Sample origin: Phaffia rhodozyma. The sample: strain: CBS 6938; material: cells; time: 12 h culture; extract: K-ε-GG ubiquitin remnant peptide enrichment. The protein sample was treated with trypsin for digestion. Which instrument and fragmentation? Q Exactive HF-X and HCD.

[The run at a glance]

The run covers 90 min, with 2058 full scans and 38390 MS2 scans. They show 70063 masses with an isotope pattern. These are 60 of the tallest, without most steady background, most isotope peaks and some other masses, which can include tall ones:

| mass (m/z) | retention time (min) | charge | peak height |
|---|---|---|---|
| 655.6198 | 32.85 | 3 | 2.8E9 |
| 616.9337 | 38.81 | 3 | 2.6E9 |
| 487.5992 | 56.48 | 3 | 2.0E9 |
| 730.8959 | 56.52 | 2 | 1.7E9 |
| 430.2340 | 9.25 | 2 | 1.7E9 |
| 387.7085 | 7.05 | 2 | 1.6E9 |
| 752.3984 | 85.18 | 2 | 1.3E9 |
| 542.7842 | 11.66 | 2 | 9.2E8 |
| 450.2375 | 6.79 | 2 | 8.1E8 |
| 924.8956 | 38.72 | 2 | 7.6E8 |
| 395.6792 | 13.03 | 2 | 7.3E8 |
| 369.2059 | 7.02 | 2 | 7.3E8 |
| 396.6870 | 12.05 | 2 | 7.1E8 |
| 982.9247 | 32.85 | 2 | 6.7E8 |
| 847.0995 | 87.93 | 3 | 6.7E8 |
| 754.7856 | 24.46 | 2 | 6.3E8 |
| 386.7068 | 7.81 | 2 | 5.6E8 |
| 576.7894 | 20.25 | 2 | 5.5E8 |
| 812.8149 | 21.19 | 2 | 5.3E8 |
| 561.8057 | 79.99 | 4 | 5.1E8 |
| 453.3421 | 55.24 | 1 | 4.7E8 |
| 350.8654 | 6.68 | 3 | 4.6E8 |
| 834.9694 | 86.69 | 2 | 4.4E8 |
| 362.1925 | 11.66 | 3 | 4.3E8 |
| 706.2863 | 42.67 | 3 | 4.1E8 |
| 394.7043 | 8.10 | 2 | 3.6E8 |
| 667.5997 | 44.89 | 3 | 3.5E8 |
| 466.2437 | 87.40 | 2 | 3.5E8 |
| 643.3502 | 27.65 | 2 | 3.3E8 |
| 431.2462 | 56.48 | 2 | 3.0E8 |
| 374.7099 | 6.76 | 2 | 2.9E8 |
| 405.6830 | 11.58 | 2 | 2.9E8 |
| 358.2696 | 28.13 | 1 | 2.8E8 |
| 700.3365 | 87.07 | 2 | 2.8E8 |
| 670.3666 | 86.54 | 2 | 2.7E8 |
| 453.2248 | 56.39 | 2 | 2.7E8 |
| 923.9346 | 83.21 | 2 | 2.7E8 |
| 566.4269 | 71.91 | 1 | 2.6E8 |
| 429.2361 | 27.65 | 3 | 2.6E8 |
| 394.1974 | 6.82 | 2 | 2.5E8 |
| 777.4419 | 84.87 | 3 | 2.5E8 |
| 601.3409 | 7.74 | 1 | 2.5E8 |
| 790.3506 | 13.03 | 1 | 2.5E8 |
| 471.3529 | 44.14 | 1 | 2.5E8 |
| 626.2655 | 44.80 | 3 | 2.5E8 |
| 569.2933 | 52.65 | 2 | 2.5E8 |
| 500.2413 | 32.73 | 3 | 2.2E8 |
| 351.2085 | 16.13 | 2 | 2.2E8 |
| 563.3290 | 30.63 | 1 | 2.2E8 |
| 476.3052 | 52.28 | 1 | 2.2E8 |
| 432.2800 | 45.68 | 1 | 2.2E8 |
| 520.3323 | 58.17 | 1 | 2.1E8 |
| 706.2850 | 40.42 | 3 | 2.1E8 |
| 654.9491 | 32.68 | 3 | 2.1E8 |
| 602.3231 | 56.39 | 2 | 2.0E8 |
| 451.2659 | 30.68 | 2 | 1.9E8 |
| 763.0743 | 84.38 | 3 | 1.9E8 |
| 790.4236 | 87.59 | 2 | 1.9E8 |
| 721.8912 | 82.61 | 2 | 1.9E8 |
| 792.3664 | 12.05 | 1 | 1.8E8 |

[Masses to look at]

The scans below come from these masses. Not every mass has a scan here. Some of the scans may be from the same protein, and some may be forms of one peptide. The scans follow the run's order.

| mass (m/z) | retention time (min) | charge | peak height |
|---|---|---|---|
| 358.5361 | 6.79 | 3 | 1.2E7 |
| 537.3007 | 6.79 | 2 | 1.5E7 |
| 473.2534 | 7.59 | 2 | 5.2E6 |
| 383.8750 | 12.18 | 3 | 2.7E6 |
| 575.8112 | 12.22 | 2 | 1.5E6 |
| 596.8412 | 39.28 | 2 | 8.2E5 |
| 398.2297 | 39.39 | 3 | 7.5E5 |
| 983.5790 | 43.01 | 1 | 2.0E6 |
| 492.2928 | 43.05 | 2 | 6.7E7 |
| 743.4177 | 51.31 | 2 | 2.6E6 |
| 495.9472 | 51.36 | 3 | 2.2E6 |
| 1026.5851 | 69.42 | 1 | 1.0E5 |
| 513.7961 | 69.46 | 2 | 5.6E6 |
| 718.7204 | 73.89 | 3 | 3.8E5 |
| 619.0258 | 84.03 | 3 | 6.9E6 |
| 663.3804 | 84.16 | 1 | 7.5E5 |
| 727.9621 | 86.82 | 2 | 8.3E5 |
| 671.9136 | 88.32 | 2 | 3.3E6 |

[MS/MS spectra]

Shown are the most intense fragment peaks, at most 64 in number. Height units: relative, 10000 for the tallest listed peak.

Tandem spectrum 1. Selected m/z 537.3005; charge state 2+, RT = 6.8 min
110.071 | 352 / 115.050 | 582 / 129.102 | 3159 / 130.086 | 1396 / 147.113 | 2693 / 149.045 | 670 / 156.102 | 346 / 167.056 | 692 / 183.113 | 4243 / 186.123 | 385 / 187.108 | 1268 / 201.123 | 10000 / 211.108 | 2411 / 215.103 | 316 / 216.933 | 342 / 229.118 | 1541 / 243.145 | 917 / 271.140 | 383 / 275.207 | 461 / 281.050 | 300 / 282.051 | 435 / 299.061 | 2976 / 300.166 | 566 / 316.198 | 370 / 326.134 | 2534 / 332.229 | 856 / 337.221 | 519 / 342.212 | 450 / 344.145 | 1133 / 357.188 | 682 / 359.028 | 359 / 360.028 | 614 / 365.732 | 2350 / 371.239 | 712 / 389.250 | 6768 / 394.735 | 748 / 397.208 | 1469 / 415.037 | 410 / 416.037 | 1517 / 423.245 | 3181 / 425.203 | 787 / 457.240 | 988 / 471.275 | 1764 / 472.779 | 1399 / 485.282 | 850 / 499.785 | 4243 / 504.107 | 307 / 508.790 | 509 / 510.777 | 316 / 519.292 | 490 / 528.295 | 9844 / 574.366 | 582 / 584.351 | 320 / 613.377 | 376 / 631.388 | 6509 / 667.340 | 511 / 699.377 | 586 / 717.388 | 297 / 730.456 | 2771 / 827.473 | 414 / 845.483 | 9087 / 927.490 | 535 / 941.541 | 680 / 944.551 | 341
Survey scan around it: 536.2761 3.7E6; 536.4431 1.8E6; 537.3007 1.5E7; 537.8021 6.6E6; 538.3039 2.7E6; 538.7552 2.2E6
ID: EVDVK[GG]GGKK
How sure: confident
Not ruled out: none found
Fragment annotation: 201.123 (a2); 528.295 (parent-18^2); 845.483 (y7); 389.250 (y4); 631.388 (y5); 423.245 (y7^2); 129.102 (y1-18); 730.456 (y6); 147.113 (y1); 326.134 (b3-18); 211.108 (b2-18); 365.732 (y6^2); 229.118 (b2); 472.779 (y8^2); 130.086 (y1-17); 187.108 (internal VD-28); 344.145 (b3); 457.240 (internal DVK[GG]); 243.145 (internal GGK); 332.229 (y3); 485.282 (internal K[GG]GGK); 425.203 (b4-18); 371.239 (y4-18); 357.188 (internal K[GG]GG); 115.050 (internal GG); 300.166 (internal K[GG]G); 927.490 (b8); 667.340 (b5-18); 275.207 (y2); 342.212 (internal VK[GG]); 827.473 (y7-18); 186.123 (internal GK); 316.198 (y5^2); 944.551 (y8); 215.103 (internal VD)

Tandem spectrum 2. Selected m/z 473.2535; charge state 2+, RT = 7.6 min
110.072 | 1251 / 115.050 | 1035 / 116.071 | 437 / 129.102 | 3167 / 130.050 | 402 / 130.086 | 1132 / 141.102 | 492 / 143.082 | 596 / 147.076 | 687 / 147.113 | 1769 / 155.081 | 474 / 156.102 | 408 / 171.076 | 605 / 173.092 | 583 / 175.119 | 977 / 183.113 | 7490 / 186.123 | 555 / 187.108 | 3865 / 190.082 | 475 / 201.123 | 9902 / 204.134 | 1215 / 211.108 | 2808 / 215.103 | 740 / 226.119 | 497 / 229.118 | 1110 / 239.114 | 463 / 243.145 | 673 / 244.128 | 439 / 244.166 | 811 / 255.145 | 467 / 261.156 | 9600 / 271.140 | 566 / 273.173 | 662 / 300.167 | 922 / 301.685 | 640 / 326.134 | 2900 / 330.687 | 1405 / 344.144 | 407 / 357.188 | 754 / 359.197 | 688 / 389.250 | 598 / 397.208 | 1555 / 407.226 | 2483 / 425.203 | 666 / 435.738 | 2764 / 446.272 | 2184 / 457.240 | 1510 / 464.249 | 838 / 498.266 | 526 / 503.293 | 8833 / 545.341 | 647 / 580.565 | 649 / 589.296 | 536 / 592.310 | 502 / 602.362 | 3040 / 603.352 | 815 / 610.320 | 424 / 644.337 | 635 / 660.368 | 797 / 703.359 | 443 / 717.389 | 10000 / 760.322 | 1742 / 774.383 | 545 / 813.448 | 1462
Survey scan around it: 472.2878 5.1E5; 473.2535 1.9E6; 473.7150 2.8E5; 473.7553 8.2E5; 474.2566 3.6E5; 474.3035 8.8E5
Relative to scan 1, the neutral mass is about 128.09 Da lighter. The peaks in common include scan 1's b2, b3 and y1. Shifted by that mass, divided by the ion's charge: scan 1's y3 to 204.134 (y2 here), y4 to 261.156 (y3 here), y5 to 503.293 (y4 here), y6 to 602.362 (y5 here), y6^2 to 301.685 (y5^2 here).
ID: EVDVK[GG]GGK
How sure: confident
Not ruled out: none found
Fragment annotation: 717.389 (y6); 201.123 (a2); 261.156 (y3); 503.293 (y4); 187.108 (y2-17); 129.102 (y1-18); 602.362 (y5); 326.134 (b3-18); 211.108 (b2-18); 147.113 (y1); 457.240 (internal DVK[GG]); 204.134 (y2); 130.086 (y1-17); 229.118 (b2); 115.050 (internal GG); 300.167 (internal K[GG]G); 464.249 (parent-18^2); 357.188 (internal K[GG]GG); 215.103 (internal VD); 359.197 (y6^2); 243.145 (y3-18); 425.203 (b4-18); 301.685 (y5^2); 186.123 (y2-18); 244.128 (y3-17); 344.144 (b3)

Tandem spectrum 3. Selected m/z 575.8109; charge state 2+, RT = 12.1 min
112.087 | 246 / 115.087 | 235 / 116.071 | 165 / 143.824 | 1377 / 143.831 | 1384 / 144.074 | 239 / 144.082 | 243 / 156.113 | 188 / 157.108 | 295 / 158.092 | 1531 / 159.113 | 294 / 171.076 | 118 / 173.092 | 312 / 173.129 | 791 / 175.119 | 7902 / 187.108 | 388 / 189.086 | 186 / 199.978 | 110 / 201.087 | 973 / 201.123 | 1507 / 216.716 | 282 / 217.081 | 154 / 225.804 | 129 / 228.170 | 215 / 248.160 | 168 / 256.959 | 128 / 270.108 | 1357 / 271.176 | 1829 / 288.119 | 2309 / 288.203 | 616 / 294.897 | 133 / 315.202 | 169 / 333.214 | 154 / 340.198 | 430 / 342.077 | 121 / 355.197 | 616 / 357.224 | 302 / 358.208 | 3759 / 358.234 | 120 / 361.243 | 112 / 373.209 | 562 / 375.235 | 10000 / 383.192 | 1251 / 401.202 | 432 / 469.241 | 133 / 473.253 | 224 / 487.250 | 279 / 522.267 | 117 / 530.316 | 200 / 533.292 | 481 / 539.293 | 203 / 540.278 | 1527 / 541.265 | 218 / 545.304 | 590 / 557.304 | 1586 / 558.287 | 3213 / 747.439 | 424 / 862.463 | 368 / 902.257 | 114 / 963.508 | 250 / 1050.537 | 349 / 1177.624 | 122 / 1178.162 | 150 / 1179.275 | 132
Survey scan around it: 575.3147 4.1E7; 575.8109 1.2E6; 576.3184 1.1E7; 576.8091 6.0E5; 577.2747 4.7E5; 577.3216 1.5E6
ID: VSTDGSK[GG]LTK at M+1
How sure: likely
Not ruled out: none found
Fragment annotation: 747.439 (y6); 187.108 (b2); 862.463 (y7); 1050.537 (y9); 159.113 (a2); 963.508 (y8); 473.253 (y8-18^2); 248.160 (y2); 361.243 (y3)

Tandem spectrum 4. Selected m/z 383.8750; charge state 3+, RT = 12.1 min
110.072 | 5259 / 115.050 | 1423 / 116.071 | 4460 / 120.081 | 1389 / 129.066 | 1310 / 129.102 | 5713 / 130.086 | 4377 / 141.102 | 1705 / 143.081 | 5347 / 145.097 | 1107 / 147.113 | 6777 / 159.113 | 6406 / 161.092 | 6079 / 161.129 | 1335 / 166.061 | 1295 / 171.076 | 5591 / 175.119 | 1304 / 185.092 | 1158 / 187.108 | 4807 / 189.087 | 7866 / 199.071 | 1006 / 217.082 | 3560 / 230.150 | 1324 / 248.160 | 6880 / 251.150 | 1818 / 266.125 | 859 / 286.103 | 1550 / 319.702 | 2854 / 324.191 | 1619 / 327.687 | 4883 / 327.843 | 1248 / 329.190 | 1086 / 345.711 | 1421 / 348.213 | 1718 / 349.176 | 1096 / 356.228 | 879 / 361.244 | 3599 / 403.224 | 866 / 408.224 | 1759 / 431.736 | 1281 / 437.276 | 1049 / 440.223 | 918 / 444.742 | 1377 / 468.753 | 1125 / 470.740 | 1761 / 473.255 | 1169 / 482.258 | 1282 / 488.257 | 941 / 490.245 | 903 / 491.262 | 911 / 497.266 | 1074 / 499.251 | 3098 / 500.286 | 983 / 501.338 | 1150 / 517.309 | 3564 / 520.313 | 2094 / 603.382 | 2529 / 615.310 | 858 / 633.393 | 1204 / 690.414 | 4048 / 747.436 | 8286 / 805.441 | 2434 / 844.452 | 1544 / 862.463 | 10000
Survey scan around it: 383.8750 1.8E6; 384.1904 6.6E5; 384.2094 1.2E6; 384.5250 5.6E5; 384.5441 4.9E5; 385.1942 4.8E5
ID: VSTDGSK[GG]LTK
How sure: confident
Not ruled out: none found
Fragment annotation: 862.463 (y7); 747.436 (y6); 189.087 (internal ST); 248.160 (y2); 147.113 (y1); 159.113 (a2); 161.092 (internal ST-28); 129.102 (y1-18); 171.076 (internal ST-18); 187.108 (b2); 116.071 (y2-17^2); 130.086 (y1-17); 690.414 (y5); 361.244 (y3); 217.082 (internal TD); 603.382 (y4); 844.452 (y7-18); 345.711 (y5^2); 230.150 (y2-18); 482.258 (y8^2); 431.736 (y7^2); 473.255 (y8-18^2); 199.071 (internal TD-18); 500.286 (internal GSK[GG]L); 356.228 (internal K[GG]L)

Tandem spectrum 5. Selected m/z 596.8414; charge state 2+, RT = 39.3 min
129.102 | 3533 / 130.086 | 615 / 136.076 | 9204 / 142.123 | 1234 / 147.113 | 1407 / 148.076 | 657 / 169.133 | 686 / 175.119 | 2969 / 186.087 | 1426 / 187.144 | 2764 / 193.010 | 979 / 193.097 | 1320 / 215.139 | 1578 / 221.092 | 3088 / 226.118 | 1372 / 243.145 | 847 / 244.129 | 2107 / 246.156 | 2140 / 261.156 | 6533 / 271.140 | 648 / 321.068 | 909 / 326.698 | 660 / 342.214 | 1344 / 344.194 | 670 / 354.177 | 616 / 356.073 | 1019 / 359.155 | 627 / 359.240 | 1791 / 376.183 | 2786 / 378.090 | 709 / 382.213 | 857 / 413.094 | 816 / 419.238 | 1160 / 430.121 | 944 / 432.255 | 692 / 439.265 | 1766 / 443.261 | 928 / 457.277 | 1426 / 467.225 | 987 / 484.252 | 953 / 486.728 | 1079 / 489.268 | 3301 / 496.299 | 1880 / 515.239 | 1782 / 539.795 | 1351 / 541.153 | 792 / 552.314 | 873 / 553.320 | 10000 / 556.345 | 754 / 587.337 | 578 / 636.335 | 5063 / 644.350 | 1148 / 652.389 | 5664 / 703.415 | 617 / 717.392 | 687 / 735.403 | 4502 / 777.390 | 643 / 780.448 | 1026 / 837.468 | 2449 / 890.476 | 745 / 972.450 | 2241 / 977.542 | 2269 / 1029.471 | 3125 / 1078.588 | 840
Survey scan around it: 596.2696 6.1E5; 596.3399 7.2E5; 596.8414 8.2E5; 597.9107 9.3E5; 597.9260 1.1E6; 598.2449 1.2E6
ID: LTK[GG]VFLDNK at M+1
How sure: confident
Not ruled out: none found
Fragment annotation: 261.156 (y2); 636.335 (y5); 735.403 (y6); 129.102 (y1-18); 489.268 (y4); 376.183 (y3); 187.144 (a2); 977.542 (y7); 244.129 (y2-17); 439.265 (b3-18); 215.139 (b2); 457.277 (b3); 147.113 (y1); 539.795 (y8^2); 443.261 (internal TK[GG]V); 243.145 (y2-18); 1078.588 (y8); 556.345 (b4); 717.392 (y6-18); 359.155 (y3-17); 703.415 (b5); 130.086 (y1-17); 587.337 (parent-18^2)

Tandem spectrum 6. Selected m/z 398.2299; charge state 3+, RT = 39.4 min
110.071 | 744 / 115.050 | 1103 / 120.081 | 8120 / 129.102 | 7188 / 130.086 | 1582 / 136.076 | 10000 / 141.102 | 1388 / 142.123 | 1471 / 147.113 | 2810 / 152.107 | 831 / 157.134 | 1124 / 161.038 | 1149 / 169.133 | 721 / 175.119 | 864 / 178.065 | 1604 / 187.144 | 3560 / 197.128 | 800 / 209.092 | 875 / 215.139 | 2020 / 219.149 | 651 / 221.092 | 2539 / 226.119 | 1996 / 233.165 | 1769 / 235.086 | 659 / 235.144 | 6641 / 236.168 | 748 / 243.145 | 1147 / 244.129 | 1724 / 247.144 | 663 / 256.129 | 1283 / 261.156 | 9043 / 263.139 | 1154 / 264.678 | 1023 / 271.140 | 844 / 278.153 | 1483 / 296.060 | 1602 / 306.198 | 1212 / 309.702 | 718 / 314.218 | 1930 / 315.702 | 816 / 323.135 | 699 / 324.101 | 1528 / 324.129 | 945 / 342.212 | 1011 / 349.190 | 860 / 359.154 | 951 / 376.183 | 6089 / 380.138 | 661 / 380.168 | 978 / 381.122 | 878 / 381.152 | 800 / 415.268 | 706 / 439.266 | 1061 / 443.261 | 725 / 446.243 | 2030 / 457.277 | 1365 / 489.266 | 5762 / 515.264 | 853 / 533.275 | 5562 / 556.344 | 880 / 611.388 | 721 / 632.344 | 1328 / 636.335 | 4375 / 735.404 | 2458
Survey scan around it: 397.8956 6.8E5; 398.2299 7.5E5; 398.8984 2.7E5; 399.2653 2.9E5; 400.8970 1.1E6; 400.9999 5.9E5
ID: LTK[GG]VFLDNK at M+1
How sure: confident
Not ruled out: none found
Fragment annotation: 261.156 (y2); 120.081 (immonium F); 129.102 (y1-18); 376.183 (y3); 489.266 (y4); 636.335 (y5); 187.144 (a2); 147.113 (y1); 735.404 (y6); 215.139 (b2); 314.218 (internal K[GG]V-28); 244.129 (y2-17); 130.086 (y1-17); 457.277 (b3); 243.145 (y2-18); 439.266 (b3-18); 342.212 (internal K[GG]V); 359.154 (y3-17); 556.344 (b4); 197.128 (b2-18); 443.261 (internal TK[GG]V); 247.144 (internal VF); 219.149 (internal VF-28)

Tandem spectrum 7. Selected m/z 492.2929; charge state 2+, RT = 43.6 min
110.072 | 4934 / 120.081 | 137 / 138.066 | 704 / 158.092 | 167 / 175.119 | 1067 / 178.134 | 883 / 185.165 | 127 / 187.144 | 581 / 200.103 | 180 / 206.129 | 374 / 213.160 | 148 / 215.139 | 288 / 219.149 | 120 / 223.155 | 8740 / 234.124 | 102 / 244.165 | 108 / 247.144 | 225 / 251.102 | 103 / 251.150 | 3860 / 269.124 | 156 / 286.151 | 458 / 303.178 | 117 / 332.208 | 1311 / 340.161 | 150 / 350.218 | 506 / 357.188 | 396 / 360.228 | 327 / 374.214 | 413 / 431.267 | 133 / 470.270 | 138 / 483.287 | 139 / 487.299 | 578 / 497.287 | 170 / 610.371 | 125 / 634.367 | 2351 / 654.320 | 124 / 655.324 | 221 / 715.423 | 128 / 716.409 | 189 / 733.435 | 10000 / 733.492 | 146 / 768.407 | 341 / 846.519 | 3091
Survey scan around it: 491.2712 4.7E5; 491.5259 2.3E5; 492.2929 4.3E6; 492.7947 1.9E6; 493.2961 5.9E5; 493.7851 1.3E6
ID: HIVFLAQR
How sure: confident
Not ruled out: none found
Fragment annotation: 733.435 (y6); 223.155 (a2); 110.072 (immonium H); 251.150 (b2); 846.519 (y7); 634.367 (y5); 332.208 (b3-18); 175.119 (y1); 487.299 (y4); 350.218 (b3); 286.151 (y2-17); 374.214 (y3); 357.188 (y3-17); 360.228 (internal IVF); 247.144 (internal VF); 716.409 (y6-17); 200.103 (internal AQ); 497.287 (b4); 158.092 (y1-17); 213.160 (internal IV); 483.287 (parent-18^2); 470.270 (y4-17); 120.081 (immonium F); 431.267 (internal VFLA); 185.165 (internal IV-28); 610.371 (b5); 219.149 (internal VF-28); 303.178 (y2)

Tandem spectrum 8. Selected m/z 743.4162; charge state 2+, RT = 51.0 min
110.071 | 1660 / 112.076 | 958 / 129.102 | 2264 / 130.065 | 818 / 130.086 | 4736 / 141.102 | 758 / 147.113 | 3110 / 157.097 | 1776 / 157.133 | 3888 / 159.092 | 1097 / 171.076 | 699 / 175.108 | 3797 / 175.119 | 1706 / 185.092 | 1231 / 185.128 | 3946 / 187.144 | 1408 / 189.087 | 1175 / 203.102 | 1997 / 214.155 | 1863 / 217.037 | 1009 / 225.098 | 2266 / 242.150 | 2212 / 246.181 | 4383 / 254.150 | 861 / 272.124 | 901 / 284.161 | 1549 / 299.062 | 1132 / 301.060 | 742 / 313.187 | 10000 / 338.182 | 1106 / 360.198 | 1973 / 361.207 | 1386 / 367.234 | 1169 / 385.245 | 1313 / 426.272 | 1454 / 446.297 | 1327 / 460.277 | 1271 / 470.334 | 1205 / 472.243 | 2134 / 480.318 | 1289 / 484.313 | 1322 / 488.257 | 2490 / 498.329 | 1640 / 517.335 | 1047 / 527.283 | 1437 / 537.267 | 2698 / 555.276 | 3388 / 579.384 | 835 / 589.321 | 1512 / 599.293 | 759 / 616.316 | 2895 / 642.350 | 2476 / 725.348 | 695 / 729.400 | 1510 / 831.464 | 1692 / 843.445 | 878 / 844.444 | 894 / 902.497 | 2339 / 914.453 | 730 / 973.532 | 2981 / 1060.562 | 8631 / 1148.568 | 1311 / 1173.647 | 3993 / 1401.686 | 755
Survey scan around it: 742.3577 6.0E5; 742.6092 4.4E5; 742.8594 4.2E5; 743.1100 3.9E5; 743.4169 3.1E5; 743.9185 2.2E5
ID: ALQISAAK[GG]EVDVK
How sure: confident
Not ruled out: none found
Fragment annotation: 313.187 (b3); 1060.562 (y9); 130.086 (y1-17); 246.181 (y2); 1173.647 (y10); 185.128 (b2); 157.133 (a2); 147.113 (y1); 973.532 (y8); 642.350 (y11-18^2); 902.497 (y7); 129.102 (y1-18); 242.150 (internal LQ); 214.155 (internal LQ-28); 831.464 (y6); 589.321 (y5); 426.272 (b4); 361.207 (y3); 460.277 (y4)

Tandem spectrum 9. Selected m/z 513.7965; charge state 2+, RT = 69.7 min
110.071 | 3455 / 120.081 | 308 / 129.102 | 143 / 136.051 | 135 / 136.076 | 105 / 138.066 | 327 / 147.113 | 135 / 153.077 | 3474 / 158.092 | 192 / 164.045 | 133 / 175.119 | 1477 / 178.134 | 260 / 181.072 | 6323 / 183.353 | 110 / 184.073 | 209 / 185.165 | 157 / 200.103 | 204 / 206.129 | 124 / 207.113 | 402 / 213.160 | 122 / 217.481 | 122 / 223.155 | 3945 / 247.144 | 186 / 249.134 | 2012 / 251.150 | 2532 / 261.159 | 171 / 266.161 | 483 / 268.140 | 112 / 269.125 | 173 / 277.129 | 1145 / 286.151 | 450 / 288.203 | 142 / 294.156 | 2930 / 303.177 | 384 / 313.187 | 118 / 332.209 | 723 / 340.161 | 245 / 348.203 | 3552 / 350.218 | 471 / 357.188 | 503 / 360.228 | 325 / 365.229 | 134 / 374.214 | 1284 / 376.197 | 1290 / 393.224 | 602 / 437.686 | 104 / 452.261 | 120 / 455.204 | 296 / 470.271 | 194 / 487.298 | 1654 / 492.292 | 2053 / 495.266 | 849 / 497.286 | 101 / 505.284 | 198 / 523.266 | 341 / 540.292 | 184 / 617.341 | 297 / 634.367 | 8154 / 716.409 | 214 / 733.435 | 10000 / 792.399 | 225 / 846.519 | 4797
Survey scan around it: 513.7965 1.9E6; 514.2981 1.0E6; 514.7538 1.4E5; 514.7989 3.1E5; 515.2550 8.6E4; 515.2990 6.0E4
Relative to scan 7, the neutral mass is about 43.01 Da heavier. The peaks in common include that scan's y1, y2, y3, y4, y5, y6 and y7. Moved by the same mass: scan 7's b2 to 294.156, b3 to 393.224, b4 to 540.292.
ID: [Carbamyl]-HIVFLAQR
How sure: probable
Not ruled out: none found
Fragment annotation: 733.435 (y6); 634.367 (y5); 181.072 (b1); 846.519 (y7); 153.077 (a1); 110.071 (immonium H); 294.156 (b2); 487.298 (y4); 175.119 (y1); 374.214 (y3); 393.224 (b3); 357.188 (y3-17); 266.161 (a2); 286.151 (y2-17); 303.177 (y2); 360.228 (internal IVF); 120.081 (immonium F); 617.341 (y5-17); 716.409 (y6-17); 200.103 (internal AQ); 505.284 (parent-17^2); 470.271 (y4-17); 158.092 (y1-17); 247.144 (internal VF); 540.292 (b4); 261.159 (internal FL); 185.165 (internal IV-28); 365.229 (a3); 213.160 (internal IV); 313.187 (internal LAQ)

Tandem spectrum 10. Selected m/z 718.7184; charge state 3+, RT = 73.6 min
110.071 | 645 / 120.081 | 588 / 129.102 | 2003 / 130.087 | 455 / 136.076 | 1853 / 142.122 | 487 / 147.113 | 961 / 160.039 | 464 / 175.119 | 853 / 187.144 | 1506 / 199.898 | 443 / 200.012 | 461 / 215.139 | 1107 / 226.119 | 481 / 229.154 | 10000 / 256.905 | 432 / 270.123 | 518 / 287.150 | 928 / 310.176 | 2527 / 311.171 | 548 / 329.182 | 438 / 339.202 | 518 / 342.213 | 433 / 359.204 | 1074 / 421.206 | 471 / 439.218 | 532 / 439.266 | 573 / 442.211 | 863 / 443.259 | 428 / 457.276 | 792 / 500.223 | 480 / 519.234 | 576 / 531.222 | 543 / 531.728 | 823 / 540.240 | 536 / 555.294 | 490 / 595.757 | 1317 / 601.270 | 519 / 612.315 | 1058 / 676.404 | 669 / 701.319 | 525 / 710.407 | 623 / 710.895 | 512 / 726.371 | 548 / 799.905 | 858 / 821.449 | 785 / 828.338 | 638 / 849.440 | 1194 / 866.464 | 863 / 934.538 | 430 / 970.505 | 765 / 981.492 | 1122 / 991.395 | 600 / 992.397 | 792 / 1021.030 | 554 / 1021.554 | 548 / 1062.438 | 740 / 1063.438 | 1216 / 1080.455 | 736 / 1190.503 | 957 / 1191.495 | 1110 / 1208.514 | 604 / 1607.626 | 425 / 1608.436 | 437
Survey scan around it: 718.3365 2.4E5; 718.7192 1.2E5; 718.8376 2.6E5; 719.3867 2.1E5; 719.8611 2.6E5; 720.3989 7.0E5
ID: LTK[GG]VFLDNKDSNLLEYK
How sure: confident
Not ruled out: none found
Fragment annotation: 310.176 (y2); 129.102 (y1-18); 136.076 (immonium Y); 187.144 (a2); 849.440 (y14^2); 981.492 (y8); 215.139 (b2); 612.315 (y10^2); 147.113 (y1); 866.464 (y7); 799.905 (y13^2); 457.276 (b3); 970.505 (y15^2); 120.081 (immonium F); 439.266 (b3-18); 1021.030 (y16^2); 726.371 (y12^2); 439.218 (y3); 555.294 (y9^2); 421.206 (y3-18); 130.087 (y1-17); 443.259 (internal TK[GG]V)

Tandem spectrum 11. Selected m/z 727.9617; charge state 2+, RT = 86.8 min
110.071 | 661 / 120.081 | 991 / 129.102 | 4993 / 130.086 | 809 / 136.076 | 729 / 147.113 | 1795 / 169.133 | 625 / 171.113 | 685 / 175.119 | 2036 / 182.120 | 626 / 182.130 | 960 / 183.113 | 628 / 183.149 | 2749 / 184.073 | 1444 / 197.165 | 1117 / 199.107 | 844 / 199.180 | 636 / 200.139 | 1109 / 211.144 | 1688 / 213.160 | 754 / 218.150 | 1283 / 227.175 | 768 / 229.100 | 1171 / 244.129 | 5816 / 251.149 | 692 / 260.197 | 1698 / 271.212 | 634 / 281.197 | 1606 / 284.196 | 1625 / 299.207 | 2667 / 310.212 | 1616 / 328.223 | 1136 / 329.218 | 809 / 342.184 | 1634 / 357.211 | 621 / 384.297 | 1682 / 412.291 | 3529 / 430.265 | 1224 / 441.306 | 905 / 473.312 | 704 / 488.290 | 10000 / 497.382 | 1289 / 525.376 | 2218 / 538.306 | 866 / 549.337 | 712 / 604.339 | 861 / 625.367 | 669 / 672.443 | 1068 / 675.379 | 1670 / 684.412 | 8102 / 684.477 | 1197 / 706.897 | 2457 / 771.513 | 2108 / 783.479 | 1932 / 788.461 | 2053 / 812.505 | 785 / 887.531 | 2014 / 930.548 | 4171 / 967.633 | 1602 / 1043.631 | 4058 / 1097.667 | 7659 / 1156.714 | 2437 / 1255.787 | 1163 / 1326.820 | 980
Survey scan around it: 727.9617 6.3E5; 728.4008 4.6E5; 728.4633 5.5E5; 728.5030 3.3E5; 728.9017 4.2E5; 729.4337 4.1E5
ID: KAVIIFVPVPMLK
How sure: confident
Not ruled out: none found
Fragment annotation: 488.290 (y4); 684.412 (y6); 129.102 (y1-18); 930.548 (y8); 1043.631 (y9); 412.291 (b4); 299.207 (b3); 1156.714 (y10); 525.376 (b5); 771.513 (b7); 783.479 (y7); 147.113 (y1); 260.197 (y2); 384.297 (a4); 342.184 (internal PML); 284.196 (internal AVI); 281.197 (b3-18); 967.633 (b9); 497.382 (a5); 229.100 (internal PM); 1255.787 (y11); 200.139 (b2); 672.443 (b6); 120.081 (immonium F); 1326.820 (y12); 182.130 (b2-18); 538.306 (internal PVPML); 130.086 (y1-17); 227.175 (internal II); 213.160 (internal VI); 473.312 (internal VIIF); 171.113 (internal AV); 199.180 (internal II-28); 271.212 (a3); 183.113 (b2-17)

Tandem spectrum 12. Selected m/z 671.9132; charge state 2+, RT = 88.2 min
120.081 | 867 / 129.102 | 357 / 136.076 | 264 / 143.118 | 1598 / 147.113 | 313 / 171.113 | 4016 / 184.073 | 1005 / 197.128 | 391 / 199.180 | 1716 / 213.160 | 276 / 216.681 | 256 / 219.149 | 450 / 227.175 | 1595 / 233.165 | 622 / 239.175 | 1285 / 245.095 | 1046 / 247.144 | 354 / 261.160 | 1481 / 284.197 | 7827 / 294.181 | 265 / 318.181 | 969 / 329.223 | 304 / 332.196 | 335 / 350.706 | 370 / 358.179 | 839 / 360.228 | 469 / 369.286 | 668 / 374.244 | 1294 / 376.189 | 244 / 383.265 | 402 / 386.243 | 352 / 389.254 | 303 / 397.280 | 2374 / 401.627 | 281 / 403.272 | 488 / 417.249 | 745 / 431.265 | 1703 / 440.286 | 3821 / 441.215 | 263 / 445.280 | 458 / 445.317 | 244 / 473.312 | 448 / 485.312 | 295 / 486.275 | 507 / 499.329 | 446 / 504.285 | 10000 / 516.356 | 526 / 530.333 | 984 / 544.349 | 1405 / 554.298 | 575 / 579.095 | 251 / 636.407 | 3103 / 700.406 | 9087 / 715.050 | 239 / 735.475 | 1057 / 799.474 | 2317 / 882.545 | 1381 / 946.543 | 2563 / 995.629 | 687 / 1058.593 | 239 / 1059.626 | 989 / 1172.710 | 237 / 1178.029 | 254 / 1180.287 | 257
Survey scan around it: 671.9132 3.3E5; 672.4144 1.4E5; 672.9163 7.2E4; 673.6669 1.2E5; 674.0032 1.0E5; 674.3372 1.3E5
ID: AVIIFVPVPM[Oxidation]LK
How sure: confident
Not ruled out: none found
Fragment annotation: 504.285 (y4); 700.406 (y6); 284.197 (b3); 171.113 (b2); 440.286 (y4-64); 636.407 (y6-64); 946.543 (y8); 397.280 (b4); 799.474 (y7); 199.180 (internal II-28); 143.118 (a2); 227.175 (internal II); 261.160 (internal IF); 544.349 (b5); 882.545 (y8-64); 374.244 (internal IIF); 735.475 (y7-64); 245.095 (internal PM[Oxidation]); 1059.626 (y9); 120.081 (immonium F); 358.179 (internal PM[Oxidation]L); 995.629 (y9-64); 369.286 (a4); 233.165 (internal IF-28); 554.298 (internal PVPM[Oxidation]L); 516.356 (a5); 486.275 (y4-18); 360.228 (internal IFV); 219.149 (internal FV-28); 473.312 (internal VIIF); 197.128 (internal VP); 350.706 (y6^2); 129.102 (y1-18); 247.144 (internal FV); 147.113 (y1); 213.160 (internal VI); 294.181 (internal PVP); 441.215 (internal PVPM[Oxidation]); 1172.710 (y10)

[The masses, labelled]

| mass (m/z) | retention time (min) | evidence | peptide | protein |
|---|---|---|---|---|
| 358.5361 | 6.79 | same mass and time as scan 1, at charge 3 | EVDVK[GG]GGKK | 40S ribosomal protein S7 (A0A0F7SW97) |
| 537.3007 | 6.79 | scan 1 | EVDVK[GG]GGKK | 40S ribosomal protein S7 (A0A0F7SW97) |
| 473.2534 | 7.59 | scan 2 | EVDVK[GG]GGK | 40S ribosomal protein S7 (A0A0F7SW97) |
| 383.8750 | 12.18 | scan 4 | VSTDGSK[GG]LTK | 40S ribosomal protein S7 (A0A0F7SW97) |
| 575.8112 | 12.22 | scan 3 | VSTDGSK[GG]LTK at M+1 (uncertain) | 40S ribosomal protein S7 (A0A0F7SW97), if the peptide is right |
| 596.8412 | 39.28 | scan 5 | LTK[GG]VFLDNK at M+1 | 40S ribosomal protein S7 (A0A0F7SW97) |
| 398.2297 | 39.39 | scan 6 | LTK[GG]VFLDNK at M+1 | 40S ribosomal protein S7 (A0A0F7SW97) |
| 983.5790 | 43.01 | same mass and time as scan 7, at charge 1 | HIVFLAQR | 40S ribosomal protein S7 (A0A0F7SW97) |
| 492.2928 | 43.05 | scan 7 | HIVFLAQR | 40S ribosomal protein S7 (A0A0F7SW97) |
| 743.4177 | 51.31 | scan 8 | ALQISAAK[GG]EVDVK | 40S ribosomal protein S7 (A0A0F7SW97) |
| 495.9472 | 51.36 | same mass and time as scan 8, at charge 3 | ALQISAAK[GG]EVDVK | 40S ribosomal protein S7 (A0A0F7SW97) |
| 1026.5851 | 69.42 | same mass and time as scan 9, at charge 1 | [Carbamyl]-HIVFLAQR | 40S ribosomal protein S7 (A0A0F7SW97) |
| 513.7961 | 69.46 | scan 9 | [Carbamyl]-HIVFLAQR | 40S ribosomal protein S7 (A0A0F7SW97) |
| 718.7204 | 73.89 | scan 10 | LTK[GG]VFLDNKDSNLLEYK | 40S ribosomal protein S7 (A0A0F7SW97) |
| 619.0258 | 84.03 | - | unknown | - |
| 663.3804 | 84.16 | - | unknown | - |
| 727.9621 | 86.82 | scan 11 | KAVIIFVPVPMLK | 40S ribosomal protein S7 (A0A0F7SW97) |
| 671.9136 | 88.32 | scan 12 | AVIIFVPVPM[Oxidation]LK | 40S ribosomal protein S7 (A0A0F7SW97) |

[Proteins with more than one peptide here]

- Scans 1, 2, 4, 5, 6, 7, 8, 9, 10, 11 and 12: 9 peptides of 40S ribosomal protein S7 (A0A0F7SW97, Phaffia rhodozyma). These scans cover residues 45-73, 94-101 and 147-170 of its 196 residues. Scan 3 may belong here too.